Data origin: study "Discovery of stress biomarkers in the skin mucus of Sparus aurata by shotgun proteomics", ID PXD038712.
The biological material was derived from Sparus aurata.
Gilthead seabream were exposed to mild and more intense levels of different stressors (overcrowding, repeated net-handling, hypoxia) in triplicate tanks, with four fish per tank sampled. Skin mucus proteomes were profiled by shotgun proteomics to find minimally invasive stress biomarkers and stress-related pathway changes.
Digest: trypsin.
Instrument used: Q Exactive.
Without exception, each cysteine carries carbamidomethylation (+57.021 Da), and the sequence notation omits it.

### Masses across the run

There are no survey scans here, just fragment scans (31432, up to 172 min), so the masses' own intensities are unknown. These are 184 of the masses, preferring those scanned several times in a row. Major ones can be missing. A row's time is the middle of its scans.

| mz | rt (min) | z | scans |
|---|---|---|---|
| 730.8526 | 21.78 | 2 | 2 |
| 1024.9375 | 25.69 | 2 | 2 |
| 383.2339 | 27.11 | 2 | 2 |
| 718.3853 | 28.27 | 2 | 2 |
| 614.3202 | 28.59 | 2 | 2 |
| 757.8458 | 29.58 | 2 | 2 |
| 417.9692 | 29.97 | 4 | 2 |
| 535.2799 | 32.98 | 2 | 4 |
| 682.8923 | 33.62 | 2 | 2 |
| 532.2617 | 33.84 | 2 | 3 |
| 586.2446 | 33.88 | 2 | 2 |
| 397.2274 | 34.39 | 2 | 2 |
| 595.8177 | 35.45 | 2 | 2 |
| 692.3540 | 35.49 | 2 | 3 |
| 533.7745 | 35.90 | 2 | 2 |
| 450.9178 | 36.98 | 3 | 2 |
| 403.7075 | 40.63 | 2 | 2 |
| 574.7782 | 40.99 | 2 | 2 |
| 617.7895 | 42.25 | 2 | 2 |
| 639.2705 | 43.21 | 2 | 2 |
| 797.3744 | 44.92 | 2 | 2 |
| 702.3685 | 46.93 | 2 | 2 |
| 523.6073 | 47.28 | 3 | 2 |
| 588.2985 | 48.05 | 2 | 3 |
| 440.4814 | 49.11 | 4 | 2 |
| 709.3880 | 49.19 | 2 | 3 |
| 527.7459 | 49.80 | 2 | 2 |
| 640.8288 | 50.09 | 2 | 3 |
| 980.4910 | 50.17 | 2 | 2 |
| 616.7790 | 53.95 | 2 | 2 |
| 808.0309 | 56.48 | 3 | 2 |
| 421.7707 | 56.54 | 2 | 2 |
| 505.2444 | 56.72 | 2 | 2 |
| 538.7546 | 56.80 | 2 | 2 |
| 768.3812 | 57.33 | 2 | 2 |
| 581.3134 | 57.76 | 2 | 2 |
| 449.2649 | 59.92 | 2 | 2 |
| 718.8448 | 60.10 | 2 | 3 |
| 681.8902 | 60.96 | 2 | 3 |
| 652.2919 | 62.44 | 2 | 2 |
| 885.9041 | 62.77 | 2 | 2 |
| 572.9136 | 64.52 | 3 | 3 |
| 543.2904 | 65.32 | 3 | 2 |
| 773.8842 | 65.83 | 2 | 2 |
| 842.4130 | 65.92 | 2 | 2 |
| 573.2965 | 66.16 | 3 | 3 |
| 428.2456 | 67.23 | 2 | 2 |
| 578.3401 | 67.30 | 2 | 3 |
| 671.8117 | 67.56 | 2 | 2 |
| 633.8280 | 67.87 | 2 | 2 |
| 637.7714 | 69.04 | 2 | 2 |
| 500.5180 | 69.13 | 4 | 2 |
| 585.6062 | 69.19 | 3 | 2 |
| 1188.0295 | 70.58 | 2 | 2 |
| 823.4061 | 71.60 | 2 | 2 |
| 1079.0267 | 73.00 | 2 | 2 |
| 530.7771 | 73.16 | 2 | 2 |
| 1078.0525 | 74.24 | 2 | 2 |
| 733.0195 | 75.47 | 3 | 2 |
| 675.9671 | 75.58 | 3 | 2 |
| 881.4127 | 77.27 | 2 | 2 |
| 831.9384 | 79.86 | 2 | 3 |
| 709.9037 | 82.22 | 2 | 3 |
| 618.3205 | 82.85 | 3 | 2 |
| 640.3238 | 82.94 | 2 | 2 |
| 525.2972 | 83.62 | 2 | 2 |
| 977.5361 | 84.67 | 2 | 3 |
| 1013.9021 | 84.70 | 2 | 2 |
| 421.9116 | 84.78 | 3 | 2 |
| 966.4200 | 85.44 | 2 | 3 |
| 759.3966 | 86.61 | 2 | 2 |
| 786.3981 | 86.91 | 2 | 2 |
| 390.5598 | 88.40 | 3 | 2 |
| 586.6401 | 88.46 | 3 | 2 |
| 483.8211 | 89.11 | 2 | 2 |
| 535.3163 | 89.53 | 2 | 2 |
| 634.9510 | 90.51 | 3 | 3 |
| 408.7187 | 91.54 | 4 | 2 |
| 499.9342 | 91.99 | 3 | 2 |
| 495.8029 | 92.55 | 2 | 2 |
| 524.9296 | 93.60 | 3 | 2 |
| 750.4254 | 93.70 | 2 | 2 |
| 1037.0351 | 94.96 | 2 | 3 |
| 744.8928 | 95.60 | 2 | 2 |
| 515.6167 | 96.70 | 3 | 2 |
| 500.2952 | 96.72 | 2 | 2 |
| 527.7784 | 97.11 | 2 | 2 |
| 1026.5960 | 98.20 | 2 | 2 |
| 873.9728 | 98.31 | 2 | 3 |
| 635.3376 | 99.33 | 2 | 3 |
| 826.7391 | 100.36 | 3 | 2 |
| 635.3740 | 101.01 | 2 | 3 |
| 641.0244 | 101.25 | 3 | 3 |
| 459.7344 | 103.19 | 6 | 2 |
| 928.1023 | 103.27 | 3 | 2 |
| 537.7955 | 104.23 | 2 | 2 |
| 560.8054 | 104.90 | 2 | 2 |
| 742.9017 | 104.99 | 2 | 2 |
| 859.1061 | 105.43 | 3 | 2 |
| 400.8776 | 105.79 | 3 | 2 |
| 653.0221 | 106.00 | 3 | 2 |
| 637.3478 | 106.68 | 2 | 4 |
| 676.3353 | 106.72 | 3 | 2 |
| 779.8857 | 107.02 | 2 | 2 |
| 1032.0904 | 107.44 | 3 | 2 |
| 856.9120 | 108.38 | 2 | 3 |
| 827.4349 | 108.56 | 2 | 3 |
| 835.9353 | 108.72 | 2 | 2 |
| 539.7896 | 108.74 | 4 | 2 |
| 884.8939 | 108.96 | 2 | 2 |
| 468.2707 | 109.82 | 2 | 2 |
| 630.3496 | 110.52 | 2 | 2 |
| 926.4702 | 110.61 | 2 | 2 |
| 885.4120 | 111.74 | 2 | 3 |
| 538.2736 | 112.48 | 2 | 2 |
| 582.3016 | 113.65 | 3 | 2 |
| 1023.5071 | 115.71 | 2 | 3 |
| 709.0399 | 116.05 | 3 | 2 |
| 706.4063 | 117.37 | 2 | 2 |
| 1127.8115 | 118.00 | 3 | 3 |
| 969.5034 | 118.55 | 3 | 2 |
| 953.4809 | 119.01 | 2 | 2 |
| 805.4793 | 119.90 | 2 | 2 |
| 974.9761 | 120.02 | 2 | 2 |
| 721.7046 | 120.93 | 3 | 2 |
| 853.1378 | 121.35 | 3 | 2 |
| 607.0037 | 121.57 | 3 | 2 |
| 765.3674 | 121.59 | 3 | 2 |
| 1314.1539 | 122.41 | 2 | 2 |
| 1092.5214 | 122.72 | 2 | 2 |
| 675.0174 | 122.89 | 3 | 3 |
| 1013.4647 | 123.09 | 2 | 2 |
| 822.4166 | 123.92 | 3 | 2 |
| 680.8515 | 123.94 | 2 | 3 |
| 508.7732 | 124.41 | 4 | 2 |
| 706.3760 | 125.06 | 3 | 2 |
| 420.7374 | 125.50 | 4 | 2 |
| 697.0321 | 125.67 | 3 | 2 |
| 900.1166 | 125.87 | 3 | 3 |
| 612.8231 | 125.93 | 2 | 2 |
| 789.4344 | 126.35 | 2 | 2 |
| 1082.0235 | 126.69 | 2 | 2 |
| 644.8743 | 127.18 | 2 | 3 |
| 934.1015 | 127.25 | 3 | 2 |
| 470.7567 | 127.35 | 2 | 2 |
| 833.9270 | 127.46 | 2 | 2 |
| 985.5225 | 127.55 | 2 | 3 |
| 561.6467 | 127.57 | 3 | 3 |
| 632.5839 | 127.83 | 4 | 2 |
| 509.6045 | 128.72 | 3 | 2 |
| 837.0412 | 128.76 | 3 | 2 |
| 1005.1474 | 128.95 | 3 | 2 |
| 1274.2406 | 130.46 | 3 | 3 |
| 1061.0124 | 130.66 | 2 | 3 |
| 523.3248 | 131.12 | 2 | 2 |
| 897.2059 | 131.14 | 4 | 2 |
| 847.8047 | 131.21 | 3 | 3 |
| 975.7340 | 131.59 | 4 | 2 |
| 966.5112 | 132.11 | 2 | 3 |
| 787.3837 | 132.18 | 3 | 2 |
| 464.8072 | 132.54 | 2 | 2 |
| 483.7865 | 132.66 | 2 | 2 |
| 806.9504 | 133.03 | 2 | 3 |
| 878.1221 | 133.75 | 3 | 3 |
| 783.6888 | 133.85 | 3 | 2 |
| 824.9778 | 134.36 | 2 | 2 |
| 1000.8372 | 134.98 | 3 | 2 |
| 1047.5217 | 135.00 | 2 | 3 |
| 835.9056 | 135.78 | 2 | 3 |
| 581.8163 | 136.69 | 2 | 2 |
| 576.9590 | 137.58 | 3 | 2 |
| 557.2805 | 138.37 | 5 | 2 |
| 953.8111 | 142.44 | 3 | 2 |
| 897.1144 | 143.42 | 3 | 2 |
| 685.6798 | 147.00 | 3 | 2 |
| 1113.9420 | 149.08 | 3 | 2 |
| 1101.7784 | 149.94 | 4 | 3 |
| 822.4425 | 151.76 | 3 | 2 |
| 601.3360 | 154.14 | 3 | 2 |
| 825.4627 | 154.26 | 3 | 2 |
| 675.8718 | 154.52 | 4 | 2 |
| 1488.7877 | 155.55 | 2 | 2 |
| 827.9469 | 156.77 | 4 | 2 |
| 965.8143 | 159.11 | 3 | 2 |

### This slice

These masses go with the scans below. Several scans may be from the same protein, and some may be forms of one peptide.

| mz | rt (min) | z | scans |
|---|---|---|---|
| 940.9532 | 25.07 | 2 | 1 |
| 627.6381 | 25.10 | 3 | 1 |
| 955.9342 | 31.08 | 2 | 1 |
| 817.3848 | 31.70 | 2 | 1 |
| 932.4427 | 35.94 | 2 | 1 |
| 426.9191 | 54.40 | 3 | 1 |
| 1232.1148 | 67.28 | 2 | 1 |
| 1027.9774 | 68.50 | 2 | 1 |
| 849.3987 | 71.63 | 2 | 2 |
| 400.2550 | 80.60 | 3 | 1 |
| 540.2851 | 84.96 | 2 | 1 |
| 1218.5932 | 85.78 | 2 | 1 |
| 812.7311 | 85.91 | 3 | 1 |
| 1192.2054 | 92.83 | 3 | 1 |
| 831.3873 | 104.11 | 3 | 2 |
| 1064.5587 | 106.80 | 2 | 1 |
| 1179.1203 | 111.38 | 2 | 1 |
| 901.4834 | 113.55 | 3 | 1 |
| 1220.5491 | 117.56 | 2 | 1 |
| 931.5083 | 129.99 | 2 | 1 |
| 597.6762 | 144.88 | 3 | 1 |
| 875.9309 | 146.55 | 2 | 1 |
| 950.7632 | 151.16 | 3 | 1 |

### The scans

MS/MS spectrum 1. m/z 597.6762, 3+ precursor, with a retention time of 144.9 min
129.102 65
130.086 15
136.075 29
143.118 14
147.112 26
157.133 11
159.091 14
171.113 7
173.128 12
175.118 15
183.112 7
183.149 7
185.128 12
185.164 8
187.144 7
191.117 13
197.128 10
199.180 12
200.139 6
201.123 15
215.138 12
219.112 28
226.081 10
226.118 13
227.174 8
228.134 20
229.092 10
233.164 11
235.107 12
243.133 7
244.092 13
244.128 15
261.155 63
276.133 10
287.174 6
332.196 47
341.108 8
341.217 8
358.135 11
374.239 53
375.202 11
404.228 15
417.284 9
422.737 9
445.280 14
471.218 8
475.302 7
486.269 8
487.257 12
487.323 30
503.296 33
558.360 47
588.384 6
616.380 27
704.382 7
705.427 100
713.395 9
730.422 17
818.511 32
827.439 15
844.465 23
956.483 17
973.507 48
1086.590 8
Assignment: KFQVLNNEIFAILNK - 99%
Fragment annotation: [(129.10, "y(1)-H2O"), (130.09, "y(1)-NH3"), (147.11, "y(1)"), (157.13, "int AI-CO"), (185.13, "int AI"), (191.12, "int FA-CO"), (199.18, "int IL-CO"), (200.14, "int QV-CO"), (215.14, "int EI-CO"), (219.11, "int FA"), (226.08, "int NE-H2O"), (227.17, "int IL"), (228.13, "int QV"), (229.09, "int NN"), (243.13, "int EI"), (244.09, "int NE"), (244.13, "y(2)-NH3"), (261.16, "y(2)"), (276.13, "int FQ"), (332.20, "int IFA"), (341.22, "int QVL"), (358.14, "int NNE"), (374.24, "y(3)"), (375.20, "int FQV"), (404.23, "b(3)"), (422.74, "b(7)^2"), (445.28, "int IFAI"), (471.22, "int LNNE"), (475.30, "a(4)"), (486.27, "b(4)-NH3"), (487.26, "b(8)^2"), (487.32, "y(4)"), (503.30, "b(4)"), (558.36, "y(5)"), (588.38, "a(5)"), (616.38, "b(5)"), (705.43, "y(6)"), (713.40, "b(6)-NH3"), (730.42, "b(6)"), (818.51, "y(7)"), (827.44, "b(7)-NH3"), (844.47, "b(7)"), (956.48, "b(8)-NH3"), (973.51, "b(8)"), (1086.59, "b(9)")]

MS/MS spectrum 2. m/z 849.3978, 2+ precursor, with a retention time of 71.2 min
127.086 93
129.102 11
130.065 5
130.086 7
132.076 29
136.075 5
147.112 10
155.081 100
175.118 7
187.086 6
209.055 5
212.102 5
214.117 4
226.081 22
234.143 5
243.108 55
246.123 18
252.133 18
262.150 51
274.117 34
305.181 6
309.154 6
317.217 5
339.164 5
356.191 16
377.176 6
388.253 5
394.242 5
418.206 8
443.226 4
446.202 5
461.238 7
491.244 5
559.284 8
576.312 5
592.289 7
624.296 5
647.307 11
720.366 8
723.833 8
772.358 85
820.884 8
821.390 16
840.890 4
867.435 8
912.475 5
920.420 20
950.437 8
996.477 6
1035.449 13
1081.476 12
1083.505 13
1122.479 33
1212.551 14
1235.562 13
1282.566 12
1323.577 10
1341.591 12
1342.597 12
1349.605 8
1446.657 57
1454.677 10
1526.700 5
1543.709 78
Assignment: GPPPNLSDCIGNVDSR - 99%
Fragment annotation: [(127.09, "a(2)"), (155.08, "b(2)"), (175.12, "y(1)"), (212.10, "int PN"), (214.12, "int NV"), (252.13, "b(3)"), (262.15, "y(2)"), (309.15, "int PPN"), (377.18, "y(3)"), (446.20, "b(5)-NH3"), (559.28, "b(6)-NH3"), (576.31, "b(6)"), (624.30, "int PPNLSD"), (647.31, "y(6)"), (723.83, "y(13)^2"), (772.36, "y(14)^2"), (820.88, "y(15)^2"), (821.39, "y(15)^2 M+1"), (920.42, "y(8)"), (1035.45, "y(9)"), (1122.48, "y(10)"), (1235.56, "y(11)"), (1349.61, "y(12)"), (1446.66, "y(13)"), (1543.71, "y(14)")]

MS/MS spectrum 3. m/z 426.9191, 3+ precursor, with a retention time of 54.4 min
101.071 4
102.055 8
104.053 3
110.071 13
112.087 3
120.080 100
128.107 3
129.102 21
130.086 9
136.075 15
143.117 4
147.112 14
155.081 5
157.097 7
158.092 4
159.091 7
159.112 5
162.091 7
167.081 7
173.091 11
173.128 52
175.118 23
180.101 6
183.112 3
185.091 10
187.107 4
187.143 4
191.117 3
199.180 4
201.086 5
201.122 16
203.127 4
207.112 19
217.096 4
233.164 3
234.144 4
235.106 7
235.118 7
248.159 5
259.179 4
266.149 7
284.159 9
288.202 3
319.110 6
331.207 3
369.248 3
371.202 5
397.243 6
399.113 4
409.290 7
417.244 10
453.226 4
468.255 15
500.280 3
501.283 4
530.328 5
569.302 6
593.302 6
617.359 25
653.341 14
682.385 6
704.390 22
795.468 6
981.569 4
Assignment: SIPSVIITPHSK - 99%
Fragment annotation: [(110.07, "imm(H)"), (129.10, "y(1)-H2O"), (130.09, "y(1)-NH3"), (147.11, "y(1)"), (173.13, "a(2)"), (183.11, "b(2)-H2O"), (201.12, "b(2)"), (234.14, "y(2)"), (266.15, "int PSV-H2O"), (284.16, "int PSV"), (371.20, "y(3)"), (397.24, "int IPSV"), (468.26, "y(4)"), (569.30, "y(5)"), (682.39, "y(6)"), (795.47, "y(7)"), (981.57, "y(9)")]

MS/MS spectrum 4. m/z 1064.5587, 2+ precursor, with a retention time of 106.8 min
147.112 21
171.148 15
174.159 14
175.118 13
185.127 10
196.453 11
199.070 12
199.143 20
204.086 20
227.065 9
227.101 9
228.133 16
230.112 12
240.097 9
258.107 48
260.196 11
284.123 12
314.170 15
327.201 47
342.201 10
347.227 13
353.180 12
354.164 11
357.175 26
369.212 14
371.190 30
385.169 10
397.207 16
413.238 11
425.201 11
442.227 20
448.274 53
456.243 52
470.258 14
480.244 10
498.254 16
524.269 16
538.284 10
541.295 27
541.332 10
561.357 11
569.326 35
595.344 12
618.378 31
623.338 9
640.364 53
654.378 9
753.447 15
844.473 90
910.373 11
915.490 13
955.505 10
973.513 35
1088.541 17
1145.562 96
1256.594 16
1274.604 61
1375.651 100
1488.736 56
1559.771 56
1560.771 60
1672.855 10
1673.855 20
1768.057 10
Assignment: VVQELALTEGDEPEGITSIK - 99%
Fragment annotation: [(147.11, "y(1)"), (171.15, "a(2)"), (185.13, "int LA"), (199.14, "b(2)"), (227.10, "int EP"), (228.13, "int VQ"), (230.11, "int QE-CO"), (240.10, "int QE-H2O"), (258.11, "int QE"), (260.20, "y(2)"), (284.12, "int PEG"), (314.17, "int ELA"), (327.20, "b(3)"), (347.23, "y(3)"), (353.18, "int QEL-H2O"), (357.18, "int VQE"), (371.19, "int QEL"), (397.21, "int PEGI"), (442.23, "int QELA"), (448.27, "y(4)"), (456.24, "b(4)"), (470.26, "int VQEL"), (498.25, "int PEGIT"), (541.33, "a(5)"), (561.36, "y(5)"), (569.33, "b(5)"), (618.38, "y(6)"), (623.34, "b(6)-NH3"), (640.36, "b(6)"), (753.45, "b(7)"), (844.47, "y(8)"), (955.51, "y(9)-H2O"), (973.51, "y(9)"), (1088.54, "y(10)"), (1145.56, "y(11)"), (1256.59, "y(12)-H2O"), (1274.60, "y(12)"), (1375.65, "y(13)"), (1488.74, "y(14)"), (1559.77, "y(15)"), (1560.77, "y(15) M+1"), (1672.86, "y(16)")]

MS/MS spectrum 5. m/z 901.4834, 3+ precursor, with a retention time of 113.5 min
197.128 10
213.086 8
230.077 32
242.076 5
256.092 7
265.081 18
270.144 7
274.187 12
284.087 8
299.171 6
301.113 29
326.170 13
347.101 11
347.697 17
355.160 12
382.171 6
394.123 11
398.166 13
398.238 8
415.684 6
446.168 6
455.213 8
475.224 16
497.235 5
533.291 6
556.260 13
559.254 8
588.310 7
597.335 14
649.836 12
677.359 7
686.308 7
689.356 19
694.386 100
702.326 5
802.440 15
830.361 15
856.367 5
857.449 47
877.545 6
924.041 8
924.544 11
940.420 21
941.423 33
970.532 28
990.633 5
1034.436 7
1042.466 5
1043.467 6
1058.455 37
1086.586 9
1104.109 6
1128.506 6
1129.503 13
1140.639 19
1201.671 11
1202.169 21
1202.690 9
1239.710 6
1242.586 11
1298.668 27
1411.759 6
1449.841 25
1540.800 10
Assignment: NDAPVEETPATKPIVGIIYPPPEVR - 99%
Fragment annotation: [(197.13, "int PV"), (230.08, "b(2)"), (270.14, "int TPA"), (274.19, "y(2)"), (284.09, "b(3)-NH3"), (299.17, "y(5)^2"), (301.11, "b(3)"), (326.17, "int PVE"), (347.70, "y(6)^2"), (398.17, "b(4)"), (398.24, "int PATK"), (455.21, "int PVEE"), (497.24, "b(5)"), (556.26, "int PVEET"), (597.34, "y(5)"), (677.36, "y(6)-NH3"), (694.39, "y(6)"), (856.37, "b(8)"), (857.45, "y(7)"), (924.04, "y(17)^2"), (924.54, "y(17)^2 M+1"), (970.53, "y(8)"), (1140.64, "y(10)"), (1201.67, "y(22)^2"), (1202.17, "y(22)^2 M+1"), (1239.71, "y(11)"), (1449.84, "y(13)")]

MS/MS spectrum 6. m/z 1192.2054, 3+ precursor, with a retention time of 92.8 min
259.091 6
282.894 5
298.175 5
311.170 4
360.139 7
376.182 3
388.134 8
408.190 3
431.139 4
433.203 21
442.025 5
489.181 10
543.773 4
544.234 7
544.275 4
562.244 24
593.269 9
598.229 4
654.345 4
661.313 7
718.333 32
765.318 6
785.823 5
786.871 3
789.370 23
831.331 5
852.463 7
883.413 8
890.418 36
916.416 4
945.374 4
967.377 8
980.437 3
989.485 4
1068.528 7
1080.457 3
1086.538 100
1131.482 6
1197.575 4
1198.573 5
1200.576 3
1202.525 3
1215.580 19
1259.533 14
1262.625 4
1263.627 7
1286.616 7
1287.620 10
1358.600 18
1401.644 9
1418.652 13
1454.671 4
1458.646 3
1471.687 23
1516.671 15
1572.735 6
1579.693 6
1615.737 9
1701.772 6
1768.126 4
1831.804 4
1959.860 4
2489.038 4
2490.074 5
Assignment: GVSEEEEANKGEVITEEEVDDAEPVTAGVEGGDGK - 99%
Fragment annotation: [(259.09, "int EE"), (298.18, "int PVT"), (360.14, "int TEE"), (376.18, "y(4)"), (388.13, "int EEE"), (431.14, "int DDAE"), (433.20, "y(5)"), (489.18, "int TEEE"), (543.77, "y(12)^2"), (544.23, "y(6)-H2O"), (544.28, "y(12)^2 M+1"), (562.24, "y(6)"), (661.31, "y(7)"), (718.33, "y(8)"), (786.87, "b(15)^2"), (789.37, "y(9)"), (831.33, "b(8)"), (890.42, "y(10)"), (945.37, "b(9)"), (980.44, "b(18)^2"), (989.49, "y(11)"), (1068.53, "y(12)-H2O"), (1086.54, "y(12)"), (1197.58, "y(13)-H2O"), (1198.57, "y(13)-H2O M+1"), (1215.58, "y(13)"), (1259.53, "b(12)"), (1286.62, "y(14)"), (1287.62, "y(14) M+1"), (1358.60, "b(13)"), (1401.64, "y(15)"), (1454.67, "b(14)-NH3"), (1471.69, "b(14)"), (1516.67, "y(16)"), (1572.74, "b(15)"), (1615.74, "y(17)"), (1701.77, "b(16)"), (1959.86, "b(18)"), (2489.04, "b(23)")]

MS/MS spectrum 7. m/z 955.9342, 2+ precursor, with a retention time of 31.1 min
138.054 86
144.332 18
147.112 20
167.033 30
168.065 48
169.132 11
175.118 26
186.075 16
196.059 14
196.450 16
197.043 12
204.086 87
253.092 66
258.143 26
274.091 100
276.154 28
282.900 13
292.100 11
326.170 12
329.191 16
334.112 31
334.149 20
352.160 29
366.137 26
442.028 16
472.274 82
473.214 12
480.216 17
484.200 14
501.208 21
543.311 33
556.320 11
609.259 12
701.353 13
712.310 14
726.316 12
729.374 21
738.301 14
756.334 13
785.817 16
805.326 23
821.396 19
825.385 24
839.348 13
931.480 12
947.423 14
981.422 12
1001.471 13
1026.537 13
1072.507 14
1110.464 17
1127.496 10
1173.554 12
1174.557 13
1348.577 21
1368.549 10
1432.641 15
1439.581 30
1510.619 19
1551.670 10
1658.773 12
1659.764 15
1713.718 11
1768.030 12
Assignment: HDVQEETAAEEEAPVEK - 99%
Fragment annotation: [(147.11, "y(1)"), (253.09, "b(2)"), (258.14, "y(2)-H2O"), (276.15, "y(2)"), (326.17, "int PVE"), (334.15, "b(3)-H2O"), (352.16, "b(3)"), (472.27, "y(4)"), (480.22, "b(4)"), (543.31, "y(5)"), (609.26, "b(5)"), (738.30, "b(6)"), (839.35, "b(7)"), (947.42, "parent-NH3^2"), (981.42, "b(9)"), (1001.47, "y(9)"), (1072.51, "y(10)"), (1110.46, "b(10)"), (1173.55, "y(11)"), (1174.56, "y(11) M+1"), (1368.55, "b(12)"), (1439.58, "b(13)"), (1658.77, "y(15)"), (1659.76, "y(15) M+1")]

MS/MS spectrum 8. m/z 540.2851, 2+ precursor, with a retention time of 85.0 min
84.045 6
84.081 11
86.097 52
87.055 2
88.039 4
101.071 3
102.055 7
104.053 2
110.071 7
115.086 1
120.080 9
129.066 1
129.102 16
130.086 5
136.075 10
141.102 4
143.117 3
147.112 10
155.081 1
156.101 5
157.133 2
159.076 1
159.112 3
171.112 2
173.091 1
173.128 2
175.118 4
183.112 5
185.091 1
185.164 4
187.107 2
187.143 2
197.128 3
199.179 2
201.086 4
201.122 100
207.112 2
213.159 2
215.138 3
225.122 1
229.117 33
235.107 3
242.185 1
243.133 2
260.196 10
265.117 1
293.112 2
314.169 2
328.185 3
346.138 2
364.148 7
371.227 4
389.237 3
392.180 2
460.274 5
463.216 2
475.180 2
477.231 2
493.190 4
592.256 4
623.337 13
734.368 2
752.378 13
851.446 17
Assignment: DIVEYAELK - 99%
Fragment annotation: [(84.05, "imm(E-H2O)"), (84.08, "imm(K-NH3)"), (86.10, "imm(L/I)"), (88.04, "a(1)"), (102.06, "imm(E)"), (129.10, "y(1)-H2O"), (130.09, "y(1)-NH3"), (136.08, "imm(Y)"), (147.11, "y(1)"), (173.09, "int AE-CO"), (185.16, "int IV-CO"), (201.09, "int AE"), (201.12, "a(2)"), (207.11, "int YA-CO"), (213.16, "int IV"), (215.14, "int EL-CO"), (225.12, "int EL-H2O"), (229.12, "b(2)"), (235.11, "int YA"), (242.19, "y(2)-H2O"), (243.13, "int EL"), (260.20, "y(2)"), (265.12, "int EY-CO"), (293.11, "int EY"), (314.17, "int AEL"), (328.19, "b(3)"), (346.14, "int EYA-H2O"), (364.15, "int EYA"), (371.23, "y(3)-H2O"), (389.24, "y(3)"), (392.18, "int VEY"), (460.27, "y(4)"), (463.22, "int VEYA"), (477.23, "int YAEL"), (493.19, "int EYAE"), (623.34, "y(5)"), (734.37, "y(6)-H2O"), (752.38, "y(6)"), (851.45, "y(7)")]

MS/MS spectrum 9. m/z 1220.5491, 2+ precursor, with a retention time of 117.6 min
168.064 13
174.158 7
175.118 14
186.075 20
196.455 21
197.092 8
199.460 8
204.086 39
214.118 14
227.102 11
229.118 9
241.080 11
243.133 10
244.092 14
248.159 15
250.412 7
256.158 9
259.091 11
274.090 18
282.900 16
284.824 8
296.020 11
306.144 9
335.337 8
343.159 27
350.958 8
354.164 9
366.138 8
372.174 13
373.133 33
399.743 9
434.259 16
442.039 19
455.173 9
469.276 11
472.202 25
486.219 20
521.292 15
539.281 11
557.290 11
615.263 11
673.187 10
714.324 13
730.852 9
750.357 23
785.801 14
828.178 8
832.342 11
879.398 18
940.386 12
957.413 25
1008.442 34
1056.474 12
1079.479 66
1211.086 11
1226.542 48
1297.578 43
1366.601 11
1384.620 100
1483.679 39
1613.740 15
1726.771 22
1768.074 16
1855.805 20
Assignment: VNEELENEVSAFAEENDSSVTK - 99%
Fragment annotation: [(197.09, "b(2)-NH3"), (214.12, "b(2)"), (229.12, "int EV"), (241.08, "int EE-H2O"), (243.13, "int EL"), (244.09, "int NE"), (248.16, "y(2)"), (259.09, "int EE"), (306.14, "int SAF"), (343.16, "b(3)"), (354.16, "int EEL-H2O"), (372.17, "int EEL"), (373.13, "int NEE"), (434.26, "y(4)"), (455.17, "b(4)-NH3"), (472.20, "b(4)"), (486.22, "int NEEL"), (521.29, "y(5)"), (714.32, "b(6)"), (750.36, "y(7)"), (879.40, "y(8)"), (940.39, "b(8)-NH3"), (957.41, "b(8)"), (1008.44, "y(9)"), (1056.47, "b(9)"), (1079.48, "y(10)"), (1226.54, "y(11)"), (1297.58, "y(12)"), (1366.60, "y(13)-H2O"), (1384.62, "y(13)"), (1483.68, "y(14)"), (1726.77, "y(16)"), (1855.81, "y(17)")]

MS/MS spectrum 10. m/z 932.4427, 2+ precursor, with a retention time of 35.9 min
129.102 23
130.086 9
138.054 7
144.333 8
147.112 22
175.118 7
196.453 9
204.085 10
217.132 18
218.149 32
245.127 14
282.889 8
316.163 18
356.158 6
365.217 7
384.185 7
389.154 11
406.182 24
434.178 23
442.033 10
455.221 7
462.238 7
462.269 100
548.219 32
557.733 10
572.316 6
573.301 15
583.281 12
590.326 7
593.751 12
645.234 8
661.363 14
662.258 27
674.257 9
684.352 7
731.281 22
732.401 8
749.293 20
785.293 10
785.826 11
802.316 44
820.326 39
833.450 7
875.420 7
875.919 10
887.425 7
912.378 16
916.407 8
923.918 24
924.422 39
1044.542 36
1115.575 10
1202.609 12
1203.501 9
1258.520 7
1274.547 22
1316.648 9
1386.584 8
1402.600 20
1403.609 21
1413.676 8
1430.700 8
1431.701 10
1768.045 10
Assignment: (pyro)-QANHNNSAPNTAAQPFAK - 99%
Fragment annotation: [(129.10, "y(1)-H2O"), (130.09, "y(1)-NH3"), (147.11, "y(1)"), (217.13, "int PF-CO"), (218.15, "y(2)"), (245.13, "int PF"), (316.16, "int PFA"), (365.22, "y(3)"), (384.19, "int APNT"), (406.18, "a(4)"), (434.18, "b(4)"), (455.22, "int PNTAA"), (462.27, "y(4)"), (548.22, "b(5)"), (557.73, "b(11)-H2O^2"), (573.30, "y(5)-NH3"), (583.28, "int PNTAAQ"), (590.33, "y(5)"), (593.75, "b(12)-NH3^2"), (645.23, "b(6)-NH3"), (661.36, "y(6)"), (662.26, "b(6)"), (731.28, "b(7)-H2O"), (732.40, "y(7)"), (749.29, "b(7)"), (802.32, "b(8)-H2O"), (820.33, "b(8)"), (833.45, "y(8)"), (923.92, "parent-NH3^2"), (924.42, "parent-NH3^2 M+1"), (1044.54, "y(10)"), (1115.58, "y(11)"), (1202.61, "y(12)"), (1203.50, "b(12)"), (1274.55, "b(13)"), (1316.65, "y(13)"), (1402.60, "b(14)"), (1403.61, "b(14) M+1"), (1413.68, "y(14)-NH3"), (1430.70, "y(14)"), (1431.70, "y(14) M+1")]

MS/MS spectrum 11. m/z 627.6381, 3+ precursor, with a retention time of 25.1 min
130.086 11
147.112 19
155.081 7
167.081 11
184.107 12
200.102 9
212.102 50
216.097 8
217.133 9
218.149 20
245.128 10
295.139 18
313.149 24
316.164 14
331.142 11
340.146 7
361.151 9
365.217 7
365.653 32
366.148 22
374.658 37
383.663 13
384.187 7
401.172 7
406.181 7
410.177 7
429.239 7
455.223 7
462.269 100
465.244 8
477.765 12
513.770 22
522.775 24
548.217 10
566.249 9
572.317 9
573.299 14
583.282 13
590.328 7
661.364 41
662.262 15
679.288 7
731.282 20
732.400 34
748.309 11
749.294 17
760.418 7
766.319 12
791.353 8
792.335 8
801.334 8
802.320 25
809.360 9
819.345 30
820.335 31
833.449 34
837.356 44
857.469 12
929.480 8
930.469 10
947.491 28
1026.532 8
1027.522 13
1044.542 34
Against scan 10, the neutral mass is about 17.02 Da heavier. Shared peaks include scan 10's y(2), y(3), y(4), y(5), y(6), y(7), y(8) and y(10). Moved by the same mass: that scan's b(6) to 679.29, b(7) to 766.32, b(8) to 837.36.
Assignment: QANHNNSAPNTAAQPFAK - 99%
Fragment annotation: [(130.09, "y(1)-NH3"), (147.11, "y(1)"), (184.11, "int PN-CO"), (200.10, "b(2)"), (212.10, "int PN"), (216.10, "int NT"), (217.13, "int PF-CO"), (218.15, "y(2)"), (245.13, "int PF"), (295.14, "int PNT-H2O"), (313.15, "int PNT"), (316.16, "int PFA"), (331.14, "b(6)-H2O^2"), (340.15, "b(6)^2"), (365.22, "y(3)"), (366.15, "int NHN"), (374.66, "b(7)-H2O^2"), (383.66, "b(7)^2"), (384.19, "int APNT"), (410.18, "b(8)-H2O^2"), (455.22, "int PNTAA"), (462.27, "y(4)"), (465.24, "y(9)-H2O^2"), (513.77, "y(10)-H2O^2"), (522.78, "y(10)^2"), (548.22, "b(5)-NH3"), (566.25, "b(11)-H2O^2"), (573.30, "y(5)-NH3"), (583.28, "int PNTAAQ"), (590.33, "y(5)"), (661.36, "y(6)"), (662.26, "b(6)-NH3"), (679.29, "b(6)"), (732.40, "y(7)"), (748.31, "b(7)-H2O"), (749.29, "b(7)-NH3"), (766.32, "b(7)"), (809.36, "a(8)"), (819.35, "b(8)-H2O"), (820.34, "b(8)-NH3"), (833.45, "y(8)"), (837.36, "b(8)"), (929.48, "y(9)-H2O"), (930.47, "y(9)-NH3"), (947.49, "y(9)"), (1026.53, "y(10)-H2O"), (1027.52, "y(10)-NH3"), (1044.54, "y(10)")]

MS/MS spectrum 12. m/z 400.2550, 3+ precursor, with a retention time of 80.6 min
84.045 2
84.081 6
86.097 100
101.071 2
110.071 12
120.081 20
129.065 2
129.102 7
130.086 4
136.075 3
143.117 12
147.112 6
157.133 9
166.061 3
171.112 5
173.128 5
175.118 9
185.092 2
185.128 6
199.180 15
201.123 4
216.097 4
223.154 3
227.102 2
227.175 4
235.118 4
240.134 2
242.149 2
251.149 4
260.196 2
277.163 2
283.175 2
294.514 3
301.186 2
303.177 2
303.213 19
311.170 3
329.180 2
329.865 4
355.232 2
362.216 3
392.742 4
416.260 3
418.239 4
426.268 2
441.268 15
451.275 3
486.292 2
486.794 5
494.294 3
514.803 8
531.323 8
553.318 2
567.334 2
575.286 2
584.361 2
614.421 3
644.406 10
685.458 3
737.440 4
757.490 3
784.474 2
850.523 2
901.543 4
Assignment: ILAGSLLLDKR - 99%
Fragment annotation: [(84.08, "imm(K-NH3)"), (86.10, "imm(L/I)"), (101.07, "int AG-CO"), (129.07, "int AG"), (157.13, "int LA-CO"), (173.13, "int SL-CO"), (175.12, "y(1)"), (185.13, "int LA"), (199.18, "a(2)"), (201.12, "int SL"), (216.10, "int AGS"), (227.18, "b(2)"), (242.15, "int LAG"), (301.19, "y(8)^3"), (303.21, "y(2)"), (329.18, "int LAGS"), (355.23, "b(4)"), (418.24, "y(3)"), (451.28, "y(8)^2"), (486.79, "y(9)^2"), (531.32, "y(4)"), (644.41, "y(5)"), (757.49, "y(6)"), (901.54, "y(8)")]

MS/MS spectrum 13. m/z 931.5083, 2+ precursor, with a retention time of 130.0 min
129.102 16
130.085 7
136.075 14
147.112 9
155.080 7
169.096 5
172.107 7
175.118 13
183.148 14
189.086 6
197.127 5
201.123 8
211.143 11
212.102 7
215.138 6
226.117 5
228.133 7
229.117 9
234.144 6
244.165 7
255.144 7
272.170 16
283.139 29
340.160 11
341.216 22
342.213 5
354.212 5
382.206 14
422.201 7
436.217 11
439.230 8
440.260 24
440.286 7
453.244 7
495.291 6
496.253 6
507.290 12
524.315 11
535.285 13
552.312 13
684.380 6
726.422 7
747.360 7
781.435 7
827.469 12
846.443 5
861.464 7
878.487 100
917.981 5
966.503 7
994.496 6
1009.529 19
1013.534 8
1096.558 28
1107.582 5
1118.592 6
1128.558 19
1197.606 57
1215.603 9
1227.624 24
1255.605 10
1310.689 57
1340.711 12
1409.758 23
Assignment: LGPGQVITSMPPMIPAPR - 99%
Fragment annotation: [(155.08, "int GP"), (169.10, "int PA"), (175.12, "y(1)"), (183.15, "int IP-CO"), (189.09, "int TS"), (197.13, "int IT-H2O"), (211.14, "int IP"), (212.10, "int GPG"), (215.14, "int IT"), (228.13, "int QV"), (255.14, "y(2)-NH3"), (272.17, "y(2)"), (283.14, "int PGQ"), (340.16, "int GPGQ"), (341.22, "int QVI"), (382.21, "int PGQV"), (436.22, "b(5)-NH3"), (440.26, "y(4)"), (453.24, "b(5)"), (495.29, "int PGQVI"), (524.32, "a(6)"), (535.29, "b(6)-NH3"), (552.31, "b(6)"), (684.38, "y(6)"), (781.44, "y(7)"), (846.44, "y(16)^2"), (861.46, "y(8)-NH3"), (878.49, "y(8)"), (966.50, "b(10)-H2O"), (1009.53, "y(9)"), (1096.56, "y(10)"), (1197.61, "y(11)"), (1310.69, "y(12)"), (1409.76, "y(13)")]
Another precursor seems to contribute: AFTGFIVDADTPGIQVGR (2+), giving y(7) 726.42, y(8) 827.47, y(10) 1013.53, y(11) 1128.56, y(12) 1227.62, y(13) 1340.71

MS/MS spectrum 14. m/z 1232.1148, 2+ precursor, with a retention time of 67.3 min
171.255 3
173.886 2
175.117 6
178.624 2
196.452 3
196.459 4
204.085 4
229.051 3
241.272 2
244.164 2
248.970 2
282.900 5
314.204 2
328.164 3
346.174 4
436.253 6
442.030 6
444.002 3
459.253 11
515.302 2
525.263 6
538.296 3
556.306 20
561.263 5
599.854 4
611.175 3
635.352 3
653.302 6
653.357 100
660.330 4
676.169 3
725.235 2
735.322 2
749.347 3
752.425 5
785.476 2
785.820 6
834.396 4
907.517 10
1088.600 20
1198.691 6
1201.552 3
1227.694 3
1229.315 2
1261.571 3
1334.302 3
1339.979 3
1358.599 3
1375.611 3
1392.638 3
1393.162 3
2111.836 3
Assignment: SSPFTSQVNANQNPPAAVPPPQSK - 90%
Fragment annotation: [(328.16, "int PFT-H2O"), (346.17, "int PFT"), (436.25, "int PPAAV"), (459.25, "y(4)"), (538.30, "y(5)-H2O"), (556.31, "y(5)"), (561.26, "int PFTSQ"), (635.35, "y(6)-H2O"), (653.36, "y(6)"), (660.33, "int PFTSQV"), (735.32, "b(7)"), (752.43, "y(7)"), (834.40, "b(8)"), (1088.60, "y(11)"), (1261.57, "b(12)"), (1358.60, "b(13)-NH3"), (1375.61, "b(13)")]

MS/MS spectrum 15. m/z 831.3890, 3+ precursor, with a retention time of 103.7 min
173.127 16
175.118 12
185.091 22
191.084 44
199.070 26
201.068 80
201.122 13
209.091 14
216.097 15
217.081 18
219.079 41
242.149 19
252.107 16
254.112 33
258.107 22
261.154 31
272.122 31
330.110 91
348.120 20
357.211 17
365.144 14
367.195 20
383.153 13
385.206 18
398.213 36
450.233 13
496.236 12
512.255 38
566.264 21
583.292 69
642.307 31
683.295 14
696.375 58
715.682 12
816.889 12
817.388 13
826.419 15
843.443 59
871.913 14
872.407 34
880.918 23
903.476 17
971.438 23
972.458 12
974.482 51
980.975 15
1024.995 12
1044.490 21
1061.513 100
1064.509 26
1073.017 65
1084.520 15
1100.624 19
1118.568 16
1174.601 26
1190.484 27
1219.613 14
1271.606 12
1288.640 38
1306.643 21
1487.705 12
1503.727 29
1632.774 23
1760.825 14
Assignment: MSEPSSIQESQNLSMFLANHNK - 99%
Fragment annotation: [(173.13, "int SI-CO"), (185.09, "int PS"), (191.08, "a(2)"), (199.07, "int SE-H2O"), (201.07, "b(2)-H2O"), (201.12, "int SI"), (216.10, "int SQ"), (217.08, "int SE"), (219.08, "b(2)"), (242.15, "int IQ"), (252.11, "int NH"), (254.11, "int PSS-H2O"), (258.11, "int QE"), (261.15, "y(2)"), (272.12, "int PSS"), (330.11, "b(3)-H2O"), (348.12, "b(3)"), (385.21, "int PSSI"), (398.21, "y(3)"), (512.26, "y(4)"), (566.26, "y(5)-NH3"), (583.29, "y(5)"), (642.31, "int PSSIQE"), (696.38, "y(6)"), (715.68, "y(19)^3"), (816.89, "y(14)^2"), (817.39, "y(14)^2 M+1"), (826.42, "y(7)-NH3"), (843.44, "y(7)"), (871.91, "y(15)-H2O^2"), (872.41, "y(15)-NH3^2"), (880.92, "y(15)^2"), (972.46, "y(17)-NH3^2"), (974.48, "y(8)"), (980.98, "y(17)^2"), (1044.49, "y(9)-NH3"), (1061.51, "y(9)"), (1064.51, "y(19)-NH3^2"), (1073.02, "y(19)^2"), (1174.60, "y(10)"), (1271.61, "y(11)-NH3"), (1288.64, "y(11)"), (1503.73, "y(13)"), (1632.77, "y(14)"), (1760.83, "y(15)")]

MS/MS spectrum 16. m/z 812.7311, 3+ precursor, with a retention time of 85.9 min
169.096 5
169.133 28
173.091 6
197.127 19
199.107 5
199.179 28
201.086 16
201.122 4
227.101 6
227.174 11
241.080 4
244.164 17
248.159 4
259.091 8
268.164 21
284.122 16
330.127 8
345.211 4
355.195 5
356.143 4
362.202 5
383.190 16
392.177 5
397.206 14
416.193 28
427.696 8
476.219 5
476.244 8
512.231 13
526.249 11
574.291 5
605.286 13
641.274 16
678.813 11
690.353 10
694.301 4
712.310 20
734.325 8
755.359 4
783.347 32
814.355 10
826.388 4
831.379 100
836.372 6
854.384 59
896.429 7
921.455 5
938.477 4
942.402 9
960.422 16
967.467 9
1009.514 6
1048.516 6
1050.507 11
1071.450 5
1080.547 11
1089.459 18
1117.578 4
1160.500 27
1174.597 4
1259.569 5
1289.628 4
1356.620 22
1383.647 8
Assignment: LIPGEVEEAAAPVAEEPEENNTK - 99%
Fragment annotation: [(169.10, "int AP"), (169.13, "int PV-CO"), (173.09, "y(3)-NH3^2"), (197.13, "int PV"), (199.11, "int EP-CO"), (199.18, "a(2)"), (201.09, "int EA"), (227.10, "int EP"), (227.17, "b(2)"), (241.08, "int EE-H2O"), (248.16, "y(2)"), (259.09, "int EE"), (268.16, "int IPG"), (284.12, "int PGE"), (330.13, "int EEA"), (356.14, "int EEP"), (362.20, "y(3)"), (383.19, "int PGEV"), (397.21, "int IPGE"), (416.19, "y(7)^2"), (476.24, "y(4)"), (512.23, "int PGEVE"), (526.25, "int PVAEE"), (605.29, "y(5)"), (641.27, "int PGEVEE"), (678.81, "y(12)^2"), (734.33, "y(6)"), (814.36, "y(7)-NH3"), (831.38, "y(7)"), (938.48, "b(9)"), (960.42, "y(8)"), (1009.51, "b(10)"), (1071.45, "y(9)-H2O"), (1080.55, "b(11)"), (1089.46, "y(9)"), (1160.50, "y(10)"), (1259.57, "y(11)"), (1356.62, "y(12)")]

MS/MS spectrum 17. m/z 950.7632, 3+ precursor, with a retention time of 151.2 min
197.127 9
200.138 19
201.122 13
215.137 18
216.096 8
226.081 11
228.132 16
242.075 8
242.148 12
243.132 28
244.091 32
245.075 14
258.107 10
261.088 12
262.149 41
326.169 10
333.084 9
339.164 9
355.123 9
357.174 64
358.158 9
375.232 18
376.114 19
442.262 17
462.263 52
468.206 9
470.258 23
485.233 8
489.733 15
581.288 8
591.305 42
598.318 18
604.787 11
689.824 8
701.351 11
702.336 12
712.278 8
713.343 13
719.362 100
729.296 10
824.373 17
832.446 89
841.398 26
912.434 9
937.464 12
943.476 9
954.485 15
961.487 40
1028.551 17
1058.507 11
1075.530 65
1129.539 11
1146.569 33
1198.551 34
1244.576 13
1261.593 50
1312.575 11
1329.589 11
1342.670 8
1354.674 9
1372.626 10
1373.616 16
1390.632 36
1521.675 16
Assignment: IENIQDQLEDMMEDANEIQESLSR - 99%
Fragment annotation: [(200.14, "int NI-CO"), (201.12, "int SL"), (215.14, "a(2)"), (216.10, "int EN-CO"), (226.08, "int EN-H2O"), (228.13, "int NI"), (242.15, "int IQ"), (243.13, "b(2)"), (244.09, "int EN"), (245.08, "int ED"), (258.11, "int QE"), (261.09, "int ME"), (262.15, "y(2)"), (339.16, "b(3)-H2O"), (357.17, "b(3)"), (358.16, "int LED"), (375.23, "y(3)"), (376.11, "int EDM"), (442.26, "a(4)"), (462.26, "y(4)"), (470.26, "b(4)"), (485.23, "int ENIQ"), (581.29, "b(5)-NH3"), (591.31, "y(5)"), (598.32, "b(5)"), (701.35, "y(6)-H2O"), (702.34, "y(6)-NH3"), (713.34, "b(6)"), (719.36, "y(6)"), (824.37, "b(7)-NH3"), (832.45, "y(7)"), (841.40, "b(7)"), (937.46, "b(8)-NH3"), (943.48, "y(8)-H2O"), (954.49, "b(8)"), (961.49, "y(8)"), (1058.51, "y(9)-NH3"), (1075.53, "y(9)"), (1129.54, "y(10)-NH3"), (1146.57, "y(10)"), (1198.55, "b(10)"), (1244.58, "y(11)-NH3"), (1261.59, "y(11)"), (1329.59, "b(11)"), (1372.63, "y(12)-H2O"), (1373.62, "y(12)-NH3"), (1390.63, "y(12)"), (1521.68, "y(13)")]

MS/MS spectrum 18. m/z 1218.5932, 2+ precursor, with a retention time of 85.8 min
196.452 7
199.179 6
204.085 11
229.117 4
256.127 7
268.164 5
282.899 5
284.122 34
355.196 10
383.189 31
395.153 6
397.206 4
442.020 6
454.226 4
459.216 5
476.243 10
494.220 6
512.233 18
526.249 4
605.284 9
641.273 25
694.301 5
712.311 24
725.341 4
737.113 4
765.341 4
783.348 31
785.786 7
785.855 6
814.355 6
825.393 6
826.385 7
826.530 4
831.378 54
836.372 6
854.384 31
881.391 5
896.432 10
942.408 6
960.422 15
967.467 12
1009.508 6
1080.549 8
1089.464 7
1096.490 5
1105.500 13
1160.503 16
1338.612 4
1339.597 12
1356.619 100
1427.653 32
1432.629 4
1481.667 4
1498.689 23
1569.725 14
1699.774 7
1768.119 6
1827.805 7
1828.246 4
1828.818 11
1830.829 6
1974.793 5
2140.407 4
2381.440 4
Same neutral mass as scan 16, at another charge and at about the same time. Recurring here: that scan's b(11), y(4), y(5), y(7), y(8), y(9), y(10) and y(12).
Assignment: LIPGEVEEAAAPVAEEPEENNTK - 99%
Fragment annotation: [(199.18, "a(2)"), (229.12, "int EV"), (268.16, "int IPG"), (284.12, "int PGE"), (383.19, "int PGEV"), (397.21, "int IPGE"), (459.22, "y(4)-NH3"), (476.24, "y(4)"), (512.23, "int PGEVE"), (526.25, "int PVAEE"), (605.28, "y(5)"), (641.27, "int PGEVEE"), (814.36, "y(7)-NH3"), (831.38, "y(7)"), (942.41, "y(8)-H2O"), (960.42, "y(8)"), (1009.51, "b(10)"), (1080.55, "b(11)"), (1089.46, "y(9)"), (1096.49, "y(21)-H2O^2"), (1105.50, "y(21)^2"), (1160.50, "y(10)"), (1338.61, "y(12)-H2O"), (1339.60, "y(12)-NH3"), (1356.62, "y(12)"), (1427.65, "y(13)"), (1481.67, "y(14)-NH3"), (1498.69, "y(14)"), (1569.73, "y(15)"), (1827.81, "y(17)"), (1828.82, "y(17) M+1")]

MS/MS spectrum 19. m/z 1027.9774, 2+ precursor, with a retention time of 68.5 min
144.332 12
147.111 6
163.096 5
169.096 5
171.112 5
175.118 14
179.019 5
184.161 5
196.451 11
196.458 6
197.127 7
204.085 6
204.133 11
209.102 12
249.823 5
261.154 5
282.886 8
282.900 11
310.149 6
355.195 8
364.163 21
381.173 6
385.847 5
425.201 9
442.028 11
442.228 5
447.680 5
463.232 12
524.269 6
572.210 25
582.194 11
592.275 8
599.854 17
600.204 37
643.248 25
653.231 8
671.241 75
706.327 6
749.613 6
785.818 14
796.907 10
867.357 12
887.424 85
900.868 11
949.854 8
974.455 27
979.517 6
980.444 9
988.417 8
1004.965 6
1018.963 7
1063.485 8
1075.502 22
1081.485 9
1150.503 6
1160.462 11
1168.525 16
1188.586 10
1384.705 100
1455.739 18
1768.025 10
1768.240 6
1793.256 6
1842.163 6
Assignment: DMDTHAPVITSPPTEVCGK - 99%
Fragment annotation: [(147.11, "y(1)"), (169.10, "int AP"), (197.13, "int PV"), (204.13, "y(2)"), (209.10, "int HA"), (310.15, "int THA"), (364.16, "y(3)"), (425.20, "int PPTE"), (463.23, "y(4)"), (524.27, "int PPTEV"), (572.21, "a(5)"), (582.19, "b(5)-H2O"), (592.28, "y(5)"), (600.20, "b(5)"), (643.25, "a(6)"), (653.23, "b(6)-H2O"), (671.24, "b(6)"), (796.91, "y(15)^2"), (867.36, "b(8)"), (887.42, "y(8)"), (974.46, "y(9)"), (980.44, "b(9)"), (1018.96, "parent-H2O^2"), (1063.49, "b(10)-H2O"), (1075.50, "y(10)"), (1081.49, "b(10)"), (1150.50, "b(11)-H2O"), (1168.53, "b(11)"), (1188.59, "y(11)"), (1384.71, "y(13)"), (1455.74, "y(14)")]

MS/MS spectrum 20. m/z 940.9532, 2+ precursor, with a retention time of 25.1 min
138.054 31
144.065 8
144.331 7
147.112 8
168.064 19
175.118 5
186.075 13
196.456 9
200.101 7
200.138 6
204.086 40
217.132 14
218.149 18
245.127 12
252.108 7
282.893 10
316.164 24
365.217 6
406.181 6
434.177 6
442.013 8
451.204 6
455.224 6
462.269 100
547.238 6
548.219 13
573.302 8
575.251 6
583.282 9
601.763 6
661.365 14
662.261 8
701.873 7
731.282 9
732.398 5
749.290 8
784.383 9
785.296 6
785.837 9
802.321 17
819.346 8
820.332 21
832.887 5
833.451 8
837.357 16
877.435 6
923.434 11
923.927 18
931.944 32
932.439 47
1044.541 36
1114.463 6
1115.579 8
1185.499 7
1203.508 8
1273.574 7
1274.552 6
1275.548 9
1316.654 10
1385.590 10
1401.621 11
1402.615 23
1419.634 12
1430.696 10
Same neutral mass as scan 11, at another charge and at about the same time. Recurring here: scan 11's y(1), y(2), y(3), y(4), y(6), y(7), y(8) and y(10).
Assignment: QANHNNSAPNTAAQPFAK - 99%
Fragment annotation: [(147.11, "y(1)"), (200.10, "b(2)"), (200.14, "y(2)-H2O"), (217.13, "int PF-CO"), (218.15, "y(2)"), (245.13, "int PF"), (252.11, "int NH"), (316.16, "int PFA"), (365.22, "y(3)"), (434.18, "b(4)-NH3"), (451.20, "b(4)"), (455.22, "int PNTAA"), (462.27, "y(4)"), (547.24, "b(5)-H2O"), (548.22, "b(5)-NH3"), (573.30, "y(5)-NH3"), (575.25, "b(11)^2"), (583.28, "int PNTAAQ"), (601.76, "b(12)-H2O^2"), (661.37, "y(6)"), (662.26, "b(6)-NH3"), (732.40, "y(7)"), (749.29, "b(7)-NH3"), (784.38, "y(15)^2"), (819.35, "b(8)-H2O"), (820.33, "b(8)-NH3"), (832.89, "y(16)-NH3^2"), (833.45, "y(8)"), (837.36, "b(8)"), (931.94, "parent-H2O^2"), (932.44, "parent-NH3^2"), (1044.54, "y(10)"), (1115.58, "y(11)"), (1203.51, "b(12)-NH3"), (1273.57, "b(13)-H2O"), (1274.55, "b(13)-NH3"), (1275.55, "b(13)-NH3 M+1"), (1316.65, "y(13)"), (1401.62, "b(14)-H2O"), (1402.62, "b(14)-NH3"), (1419.63, "b(14)"), (1430.70, "y(14)")]

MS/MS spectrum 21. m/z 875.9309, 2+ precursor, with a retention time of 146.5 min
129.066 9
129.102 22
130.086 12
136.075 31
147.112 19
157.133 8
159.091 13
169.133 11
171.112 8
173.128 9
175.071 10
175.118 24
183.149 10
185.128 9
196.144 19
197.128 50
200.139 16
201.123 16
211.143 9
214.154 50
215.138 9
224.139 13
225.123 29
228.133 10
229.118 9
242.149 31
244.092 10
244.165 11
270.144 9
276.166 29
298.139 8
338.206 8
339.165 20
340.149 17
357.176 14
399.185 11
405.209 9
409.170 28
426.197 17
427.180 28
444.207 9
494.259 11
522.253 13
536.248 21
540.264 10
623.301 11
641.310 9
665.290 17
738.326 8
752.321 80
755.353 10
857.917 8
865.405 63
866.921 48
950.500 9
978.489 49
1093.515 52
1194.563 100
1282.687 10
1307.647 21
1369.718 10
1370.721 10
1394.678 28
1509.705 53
Assignment: QLDSLTDLLSEMETR - 99%
Fragment annotation: [(173.13, "int SL-CO"), (175.12, "y(1)"), (197.13, "int LT-H2O"), (201.12, "int SL"), (214.15, "a(2)"), (215.14, "int LT"), (224.14, "b(2)-H2O"), (225.12, "b(2)-NH3"), (229.12, "int LD"), (242.15, "b(2)"), (276.17, "y(2)"), (339.17, "b(3)-H2O"), (340.15, "b(3)-NH3"), (357.18, "b(3)"), (405.21, "y(3)"), (426.20, "b(4)-H2O"), (427.18, "b(4)-NH3"), (444.21, "b(4)"), (536.25, "y(4)"), (540.26, "b(5)-NH3"), (641.31, "b(6)-NH3"), (665.29, "y(5)"), (752.32, "y(6)"), (755.35, "y(13)^2"), (865.41, "y(7)"), (866.92, "parent-H2O^2"), (978.49, "y(8)"), (1093.52, "y(9)"), (1194.56, "y(10)"), (1307.65, "y(11)"), (1394.68, "y(12)"), (1509.71, "y(13)")]

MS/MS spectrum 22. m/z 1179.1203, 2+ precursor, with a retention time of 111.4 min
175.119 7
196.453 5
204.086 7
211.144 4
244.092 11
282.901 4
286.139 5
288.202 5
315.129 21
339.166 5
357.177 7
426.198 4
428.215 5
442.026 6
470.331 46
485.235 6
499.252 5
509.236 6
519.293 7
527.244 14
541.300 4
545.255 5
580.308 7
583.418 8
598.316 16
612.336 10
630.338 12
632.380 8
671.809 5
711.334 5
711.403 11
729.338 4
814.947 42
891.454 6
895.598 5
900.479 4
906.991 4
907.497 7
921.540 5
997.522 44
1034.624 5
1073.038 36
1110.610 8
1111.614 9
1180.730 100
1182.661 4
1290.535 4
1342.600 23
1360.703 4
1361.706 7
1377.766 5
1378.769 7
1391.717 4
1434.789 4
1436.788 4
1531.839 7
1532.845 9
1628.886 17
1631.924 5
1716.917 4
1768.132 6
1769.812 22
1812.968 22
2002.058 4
Assignment: TPSASTPSPPGPVAIPGGGVPLNMR - 99%
Fragment annotation: [(175.12, "y(1)"), (286.14, "b(3)"), (339.17, "b(4)-H2O"), (357.18, "b(4)"), (426.20, "b(5)-H2O"), (519.29, "int PPGPVA"), (527.24, "b(6)-H2O"), (545.26, "b(6)"), (630.34, "y(5)"), (711.33, "b(8)-H2O"), (729.34, "b(8)"), (814.95, "y(17)^2"), (900.48, "y(9)"), (906.99, "y(19)^2"), (907.50, "y(19)^2 M+1"), (997.52, "y(10)"), (1110.61, "y(11)"), (1111.61, "y(11) M+1"), (1360.70, "b(15)"), (1377.77, "y(14)"), (1378.77, "y(14) M+1"), (1434.79, "y(15)"), (1531.84, "y(16)"), (1532.85, "y(16) M+1"), (1628.89, "y(17)"), (1812.97, "y(19)")]

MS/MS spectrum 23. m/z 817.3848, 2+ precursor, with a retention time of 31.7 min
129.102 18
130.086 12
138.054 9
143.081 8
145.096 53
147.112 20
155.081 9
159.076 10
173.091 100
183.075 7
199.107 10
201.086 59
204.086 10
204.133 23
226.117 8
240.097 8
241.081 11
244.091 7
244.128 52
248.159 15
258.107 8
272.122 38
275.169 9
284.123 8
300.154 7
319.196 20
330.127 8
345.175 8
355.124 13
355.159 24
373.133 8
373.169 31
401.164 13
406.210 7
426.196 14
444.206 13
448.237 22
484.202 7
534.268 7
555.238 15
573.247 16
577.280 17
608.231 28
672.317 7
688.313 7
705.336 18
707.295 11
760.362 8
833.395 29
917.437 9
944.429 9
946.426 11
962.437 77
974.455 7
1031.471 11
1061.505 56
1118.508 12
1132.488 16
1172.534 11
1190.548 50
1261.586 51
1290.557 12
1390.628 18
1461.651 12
Assignment: TAAEAEVEQQEEATK - 99%
Fragment annotation: [(129.10, "y(1)-H2O"), (130.09, "y(1)-NH3"), (143.08, "int AA"), (145.10, "a(2)"), (147.11, "y(1)"), (155.08, "b(2)-H2O"), (173.09, "b(2)"), (183.08, "int AE-H2O"), (201.09, "int AE"), (226.12, "b(3)-H2O"), (240.10, "int EQ-H2O"), (244.13, "b(3)"), (248.16, "y(2)"), (258.11, "int EQ"), (272.12, "int AAE"), (300.15, "int AEV"), (319.20, "y(3)"), (330.13, "int EAE"), (345.18, "a(4)"), (355.16, "b(4)-H2O"), (373.17, "b(4)"), (401.16, "int AEAE"), (426.20, "b(5)-H2O"), (444.21, "b(5)"), (448.24, "y(4)"), (555.24, "b(6)-H2O"), (573.25, "b(6)"), (577.28, "y(5)"), (672.32, "b(7)"), (688.31, "y(6)-NH3"), (705.34, "y(6)"), (833.40, "y(7)"), (944.43, "y(8)-H2O"), (962.44, "y(8)"), (1061.51, "y(9)"), (1172.53, "y(10)-H2O"), (1190.55, "y(10)"), (1261.59, "y(11)"), (1390.63, "y(12)"), (1461.65, "y(13)")]

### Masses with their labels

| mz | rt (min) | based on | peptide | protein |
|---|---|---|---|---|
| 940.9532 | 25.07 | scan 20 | QANHNNSAPNTAAQPFAK | zyx |
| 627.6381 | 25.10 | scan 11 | QANHNNSAPNTAAQPFAK | zyx |
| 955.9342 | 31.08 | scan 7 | HDVQEETAAEEEAPVEK | Trichohyalin-like (A0A671TIU8) |
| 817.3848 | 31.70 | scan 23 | TAAEAEVEQQEEATK | Trichohyalin-like (A0A671TIU8) |
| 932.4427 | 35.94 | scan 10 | (pyro)-QANHNNSAPNTAAQPFAK | zyx |
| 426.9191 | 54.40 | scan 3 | SIPSVIITPHSK | Trichohyalin-like (A0A671TIU8) |
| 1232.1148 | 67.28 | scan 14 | SSPFTSQVNANQNPPAAVPPPQSK | zyx |
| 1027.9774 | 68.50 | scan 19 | DMDTHAPVITSPPTEVCGK | zyx |
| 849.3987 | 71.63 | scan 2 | GPPPNLSDCIGNVDSR | CHMP5 |
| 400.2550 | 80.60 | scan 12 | ILAGSLLLDKR | CYFIP1 |
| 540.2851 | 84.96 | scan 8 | DIVEYAELK | CYFIP1 |
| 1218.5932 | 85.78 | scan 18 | LIPGEVEEAAAPVAEEPEENNTK | Trichohyalin-like (A0A671TIU8) |
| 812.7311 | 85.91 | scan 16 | LIPGEVEEAAAPVAEEPEENNTK | Trichohyalin-like (A0A671TIU8) |
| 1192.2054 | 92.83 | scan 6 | GVSEEEEANKGEVITEEEVDDAEPVTAGVEGGDGK | Trichohyalin-like (A0A671TIU8) |
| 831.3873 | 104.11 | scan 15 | MSEPSSIQESQNLSMFLANHNK | CYFIP1 |
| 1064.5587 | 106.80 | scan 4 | VVQELALTEGDEPEGITSIK | Trichohyalin-like (A0A671TIU8) |
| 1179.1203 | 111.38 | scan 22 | TPSASTPSPPGPVAIPGGGVPLNMR | zyx |
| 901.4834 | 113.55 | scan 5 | NDAPVEETPATKPIVGIIYPPPEVR | SF3A1 |
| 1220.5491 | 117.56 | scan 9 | VNEELENEVSAFAEENDSSVTK | Trichohyalin-like (A0A671TIU8) |
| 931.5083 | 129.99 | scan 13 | LGPGQVITSMPPMIPAPR | SF3A1 |
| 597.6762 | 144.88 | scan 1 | KFQVLNNEIFAILNK | CYFIP1 |
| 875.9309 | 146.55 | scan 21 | QLDSLTDLLSEMETR | zyx |
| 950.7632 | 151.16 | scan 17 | IENIQDQLEDMMEDANEIQESLSR | CHMP5 |

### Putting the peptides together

- Scans 1, 8, 12 and 15: 4 peptides of Cytoplasmic FMR1-interacting protein (CYFIP1, A0A671VVB8). These scans cover residues 198-219, 716-726, 982-990 and 1210-1224 of its 1253 residues.
- Scans 2 and 17: 2 peptides of Charged multivesicular body protein 5 (CHMP5, A0A671TTD7). These scans cover residues 12-27 and 128-151 of its 220 residues.
- Scans 3, 4, 6, 7, 9, 16, 18 and 23: 7 peptides of Trichohyalin-like (LOC115580185, A0A671TIU8). These scans cover residues 586-627, 762-784, 1106-1137, 1403-1437 and 2689-2700 of its 2747 residues.
- Scans 5 and 13: 2 peptides of Splicing factor 3A subunit 1 (SF3A1, A0A671UT06). These scans cover residues 17-41 and 598-615 of its 783 residues.
- Scans 10, 11, 14, 19, 20, 21 and 22: 5 peptides of Zyxin (zyx, A0A671WFN3). These scans cover residues 173-187, 246-263, 342-365, 380-404 and 419-437 of its 626 residues.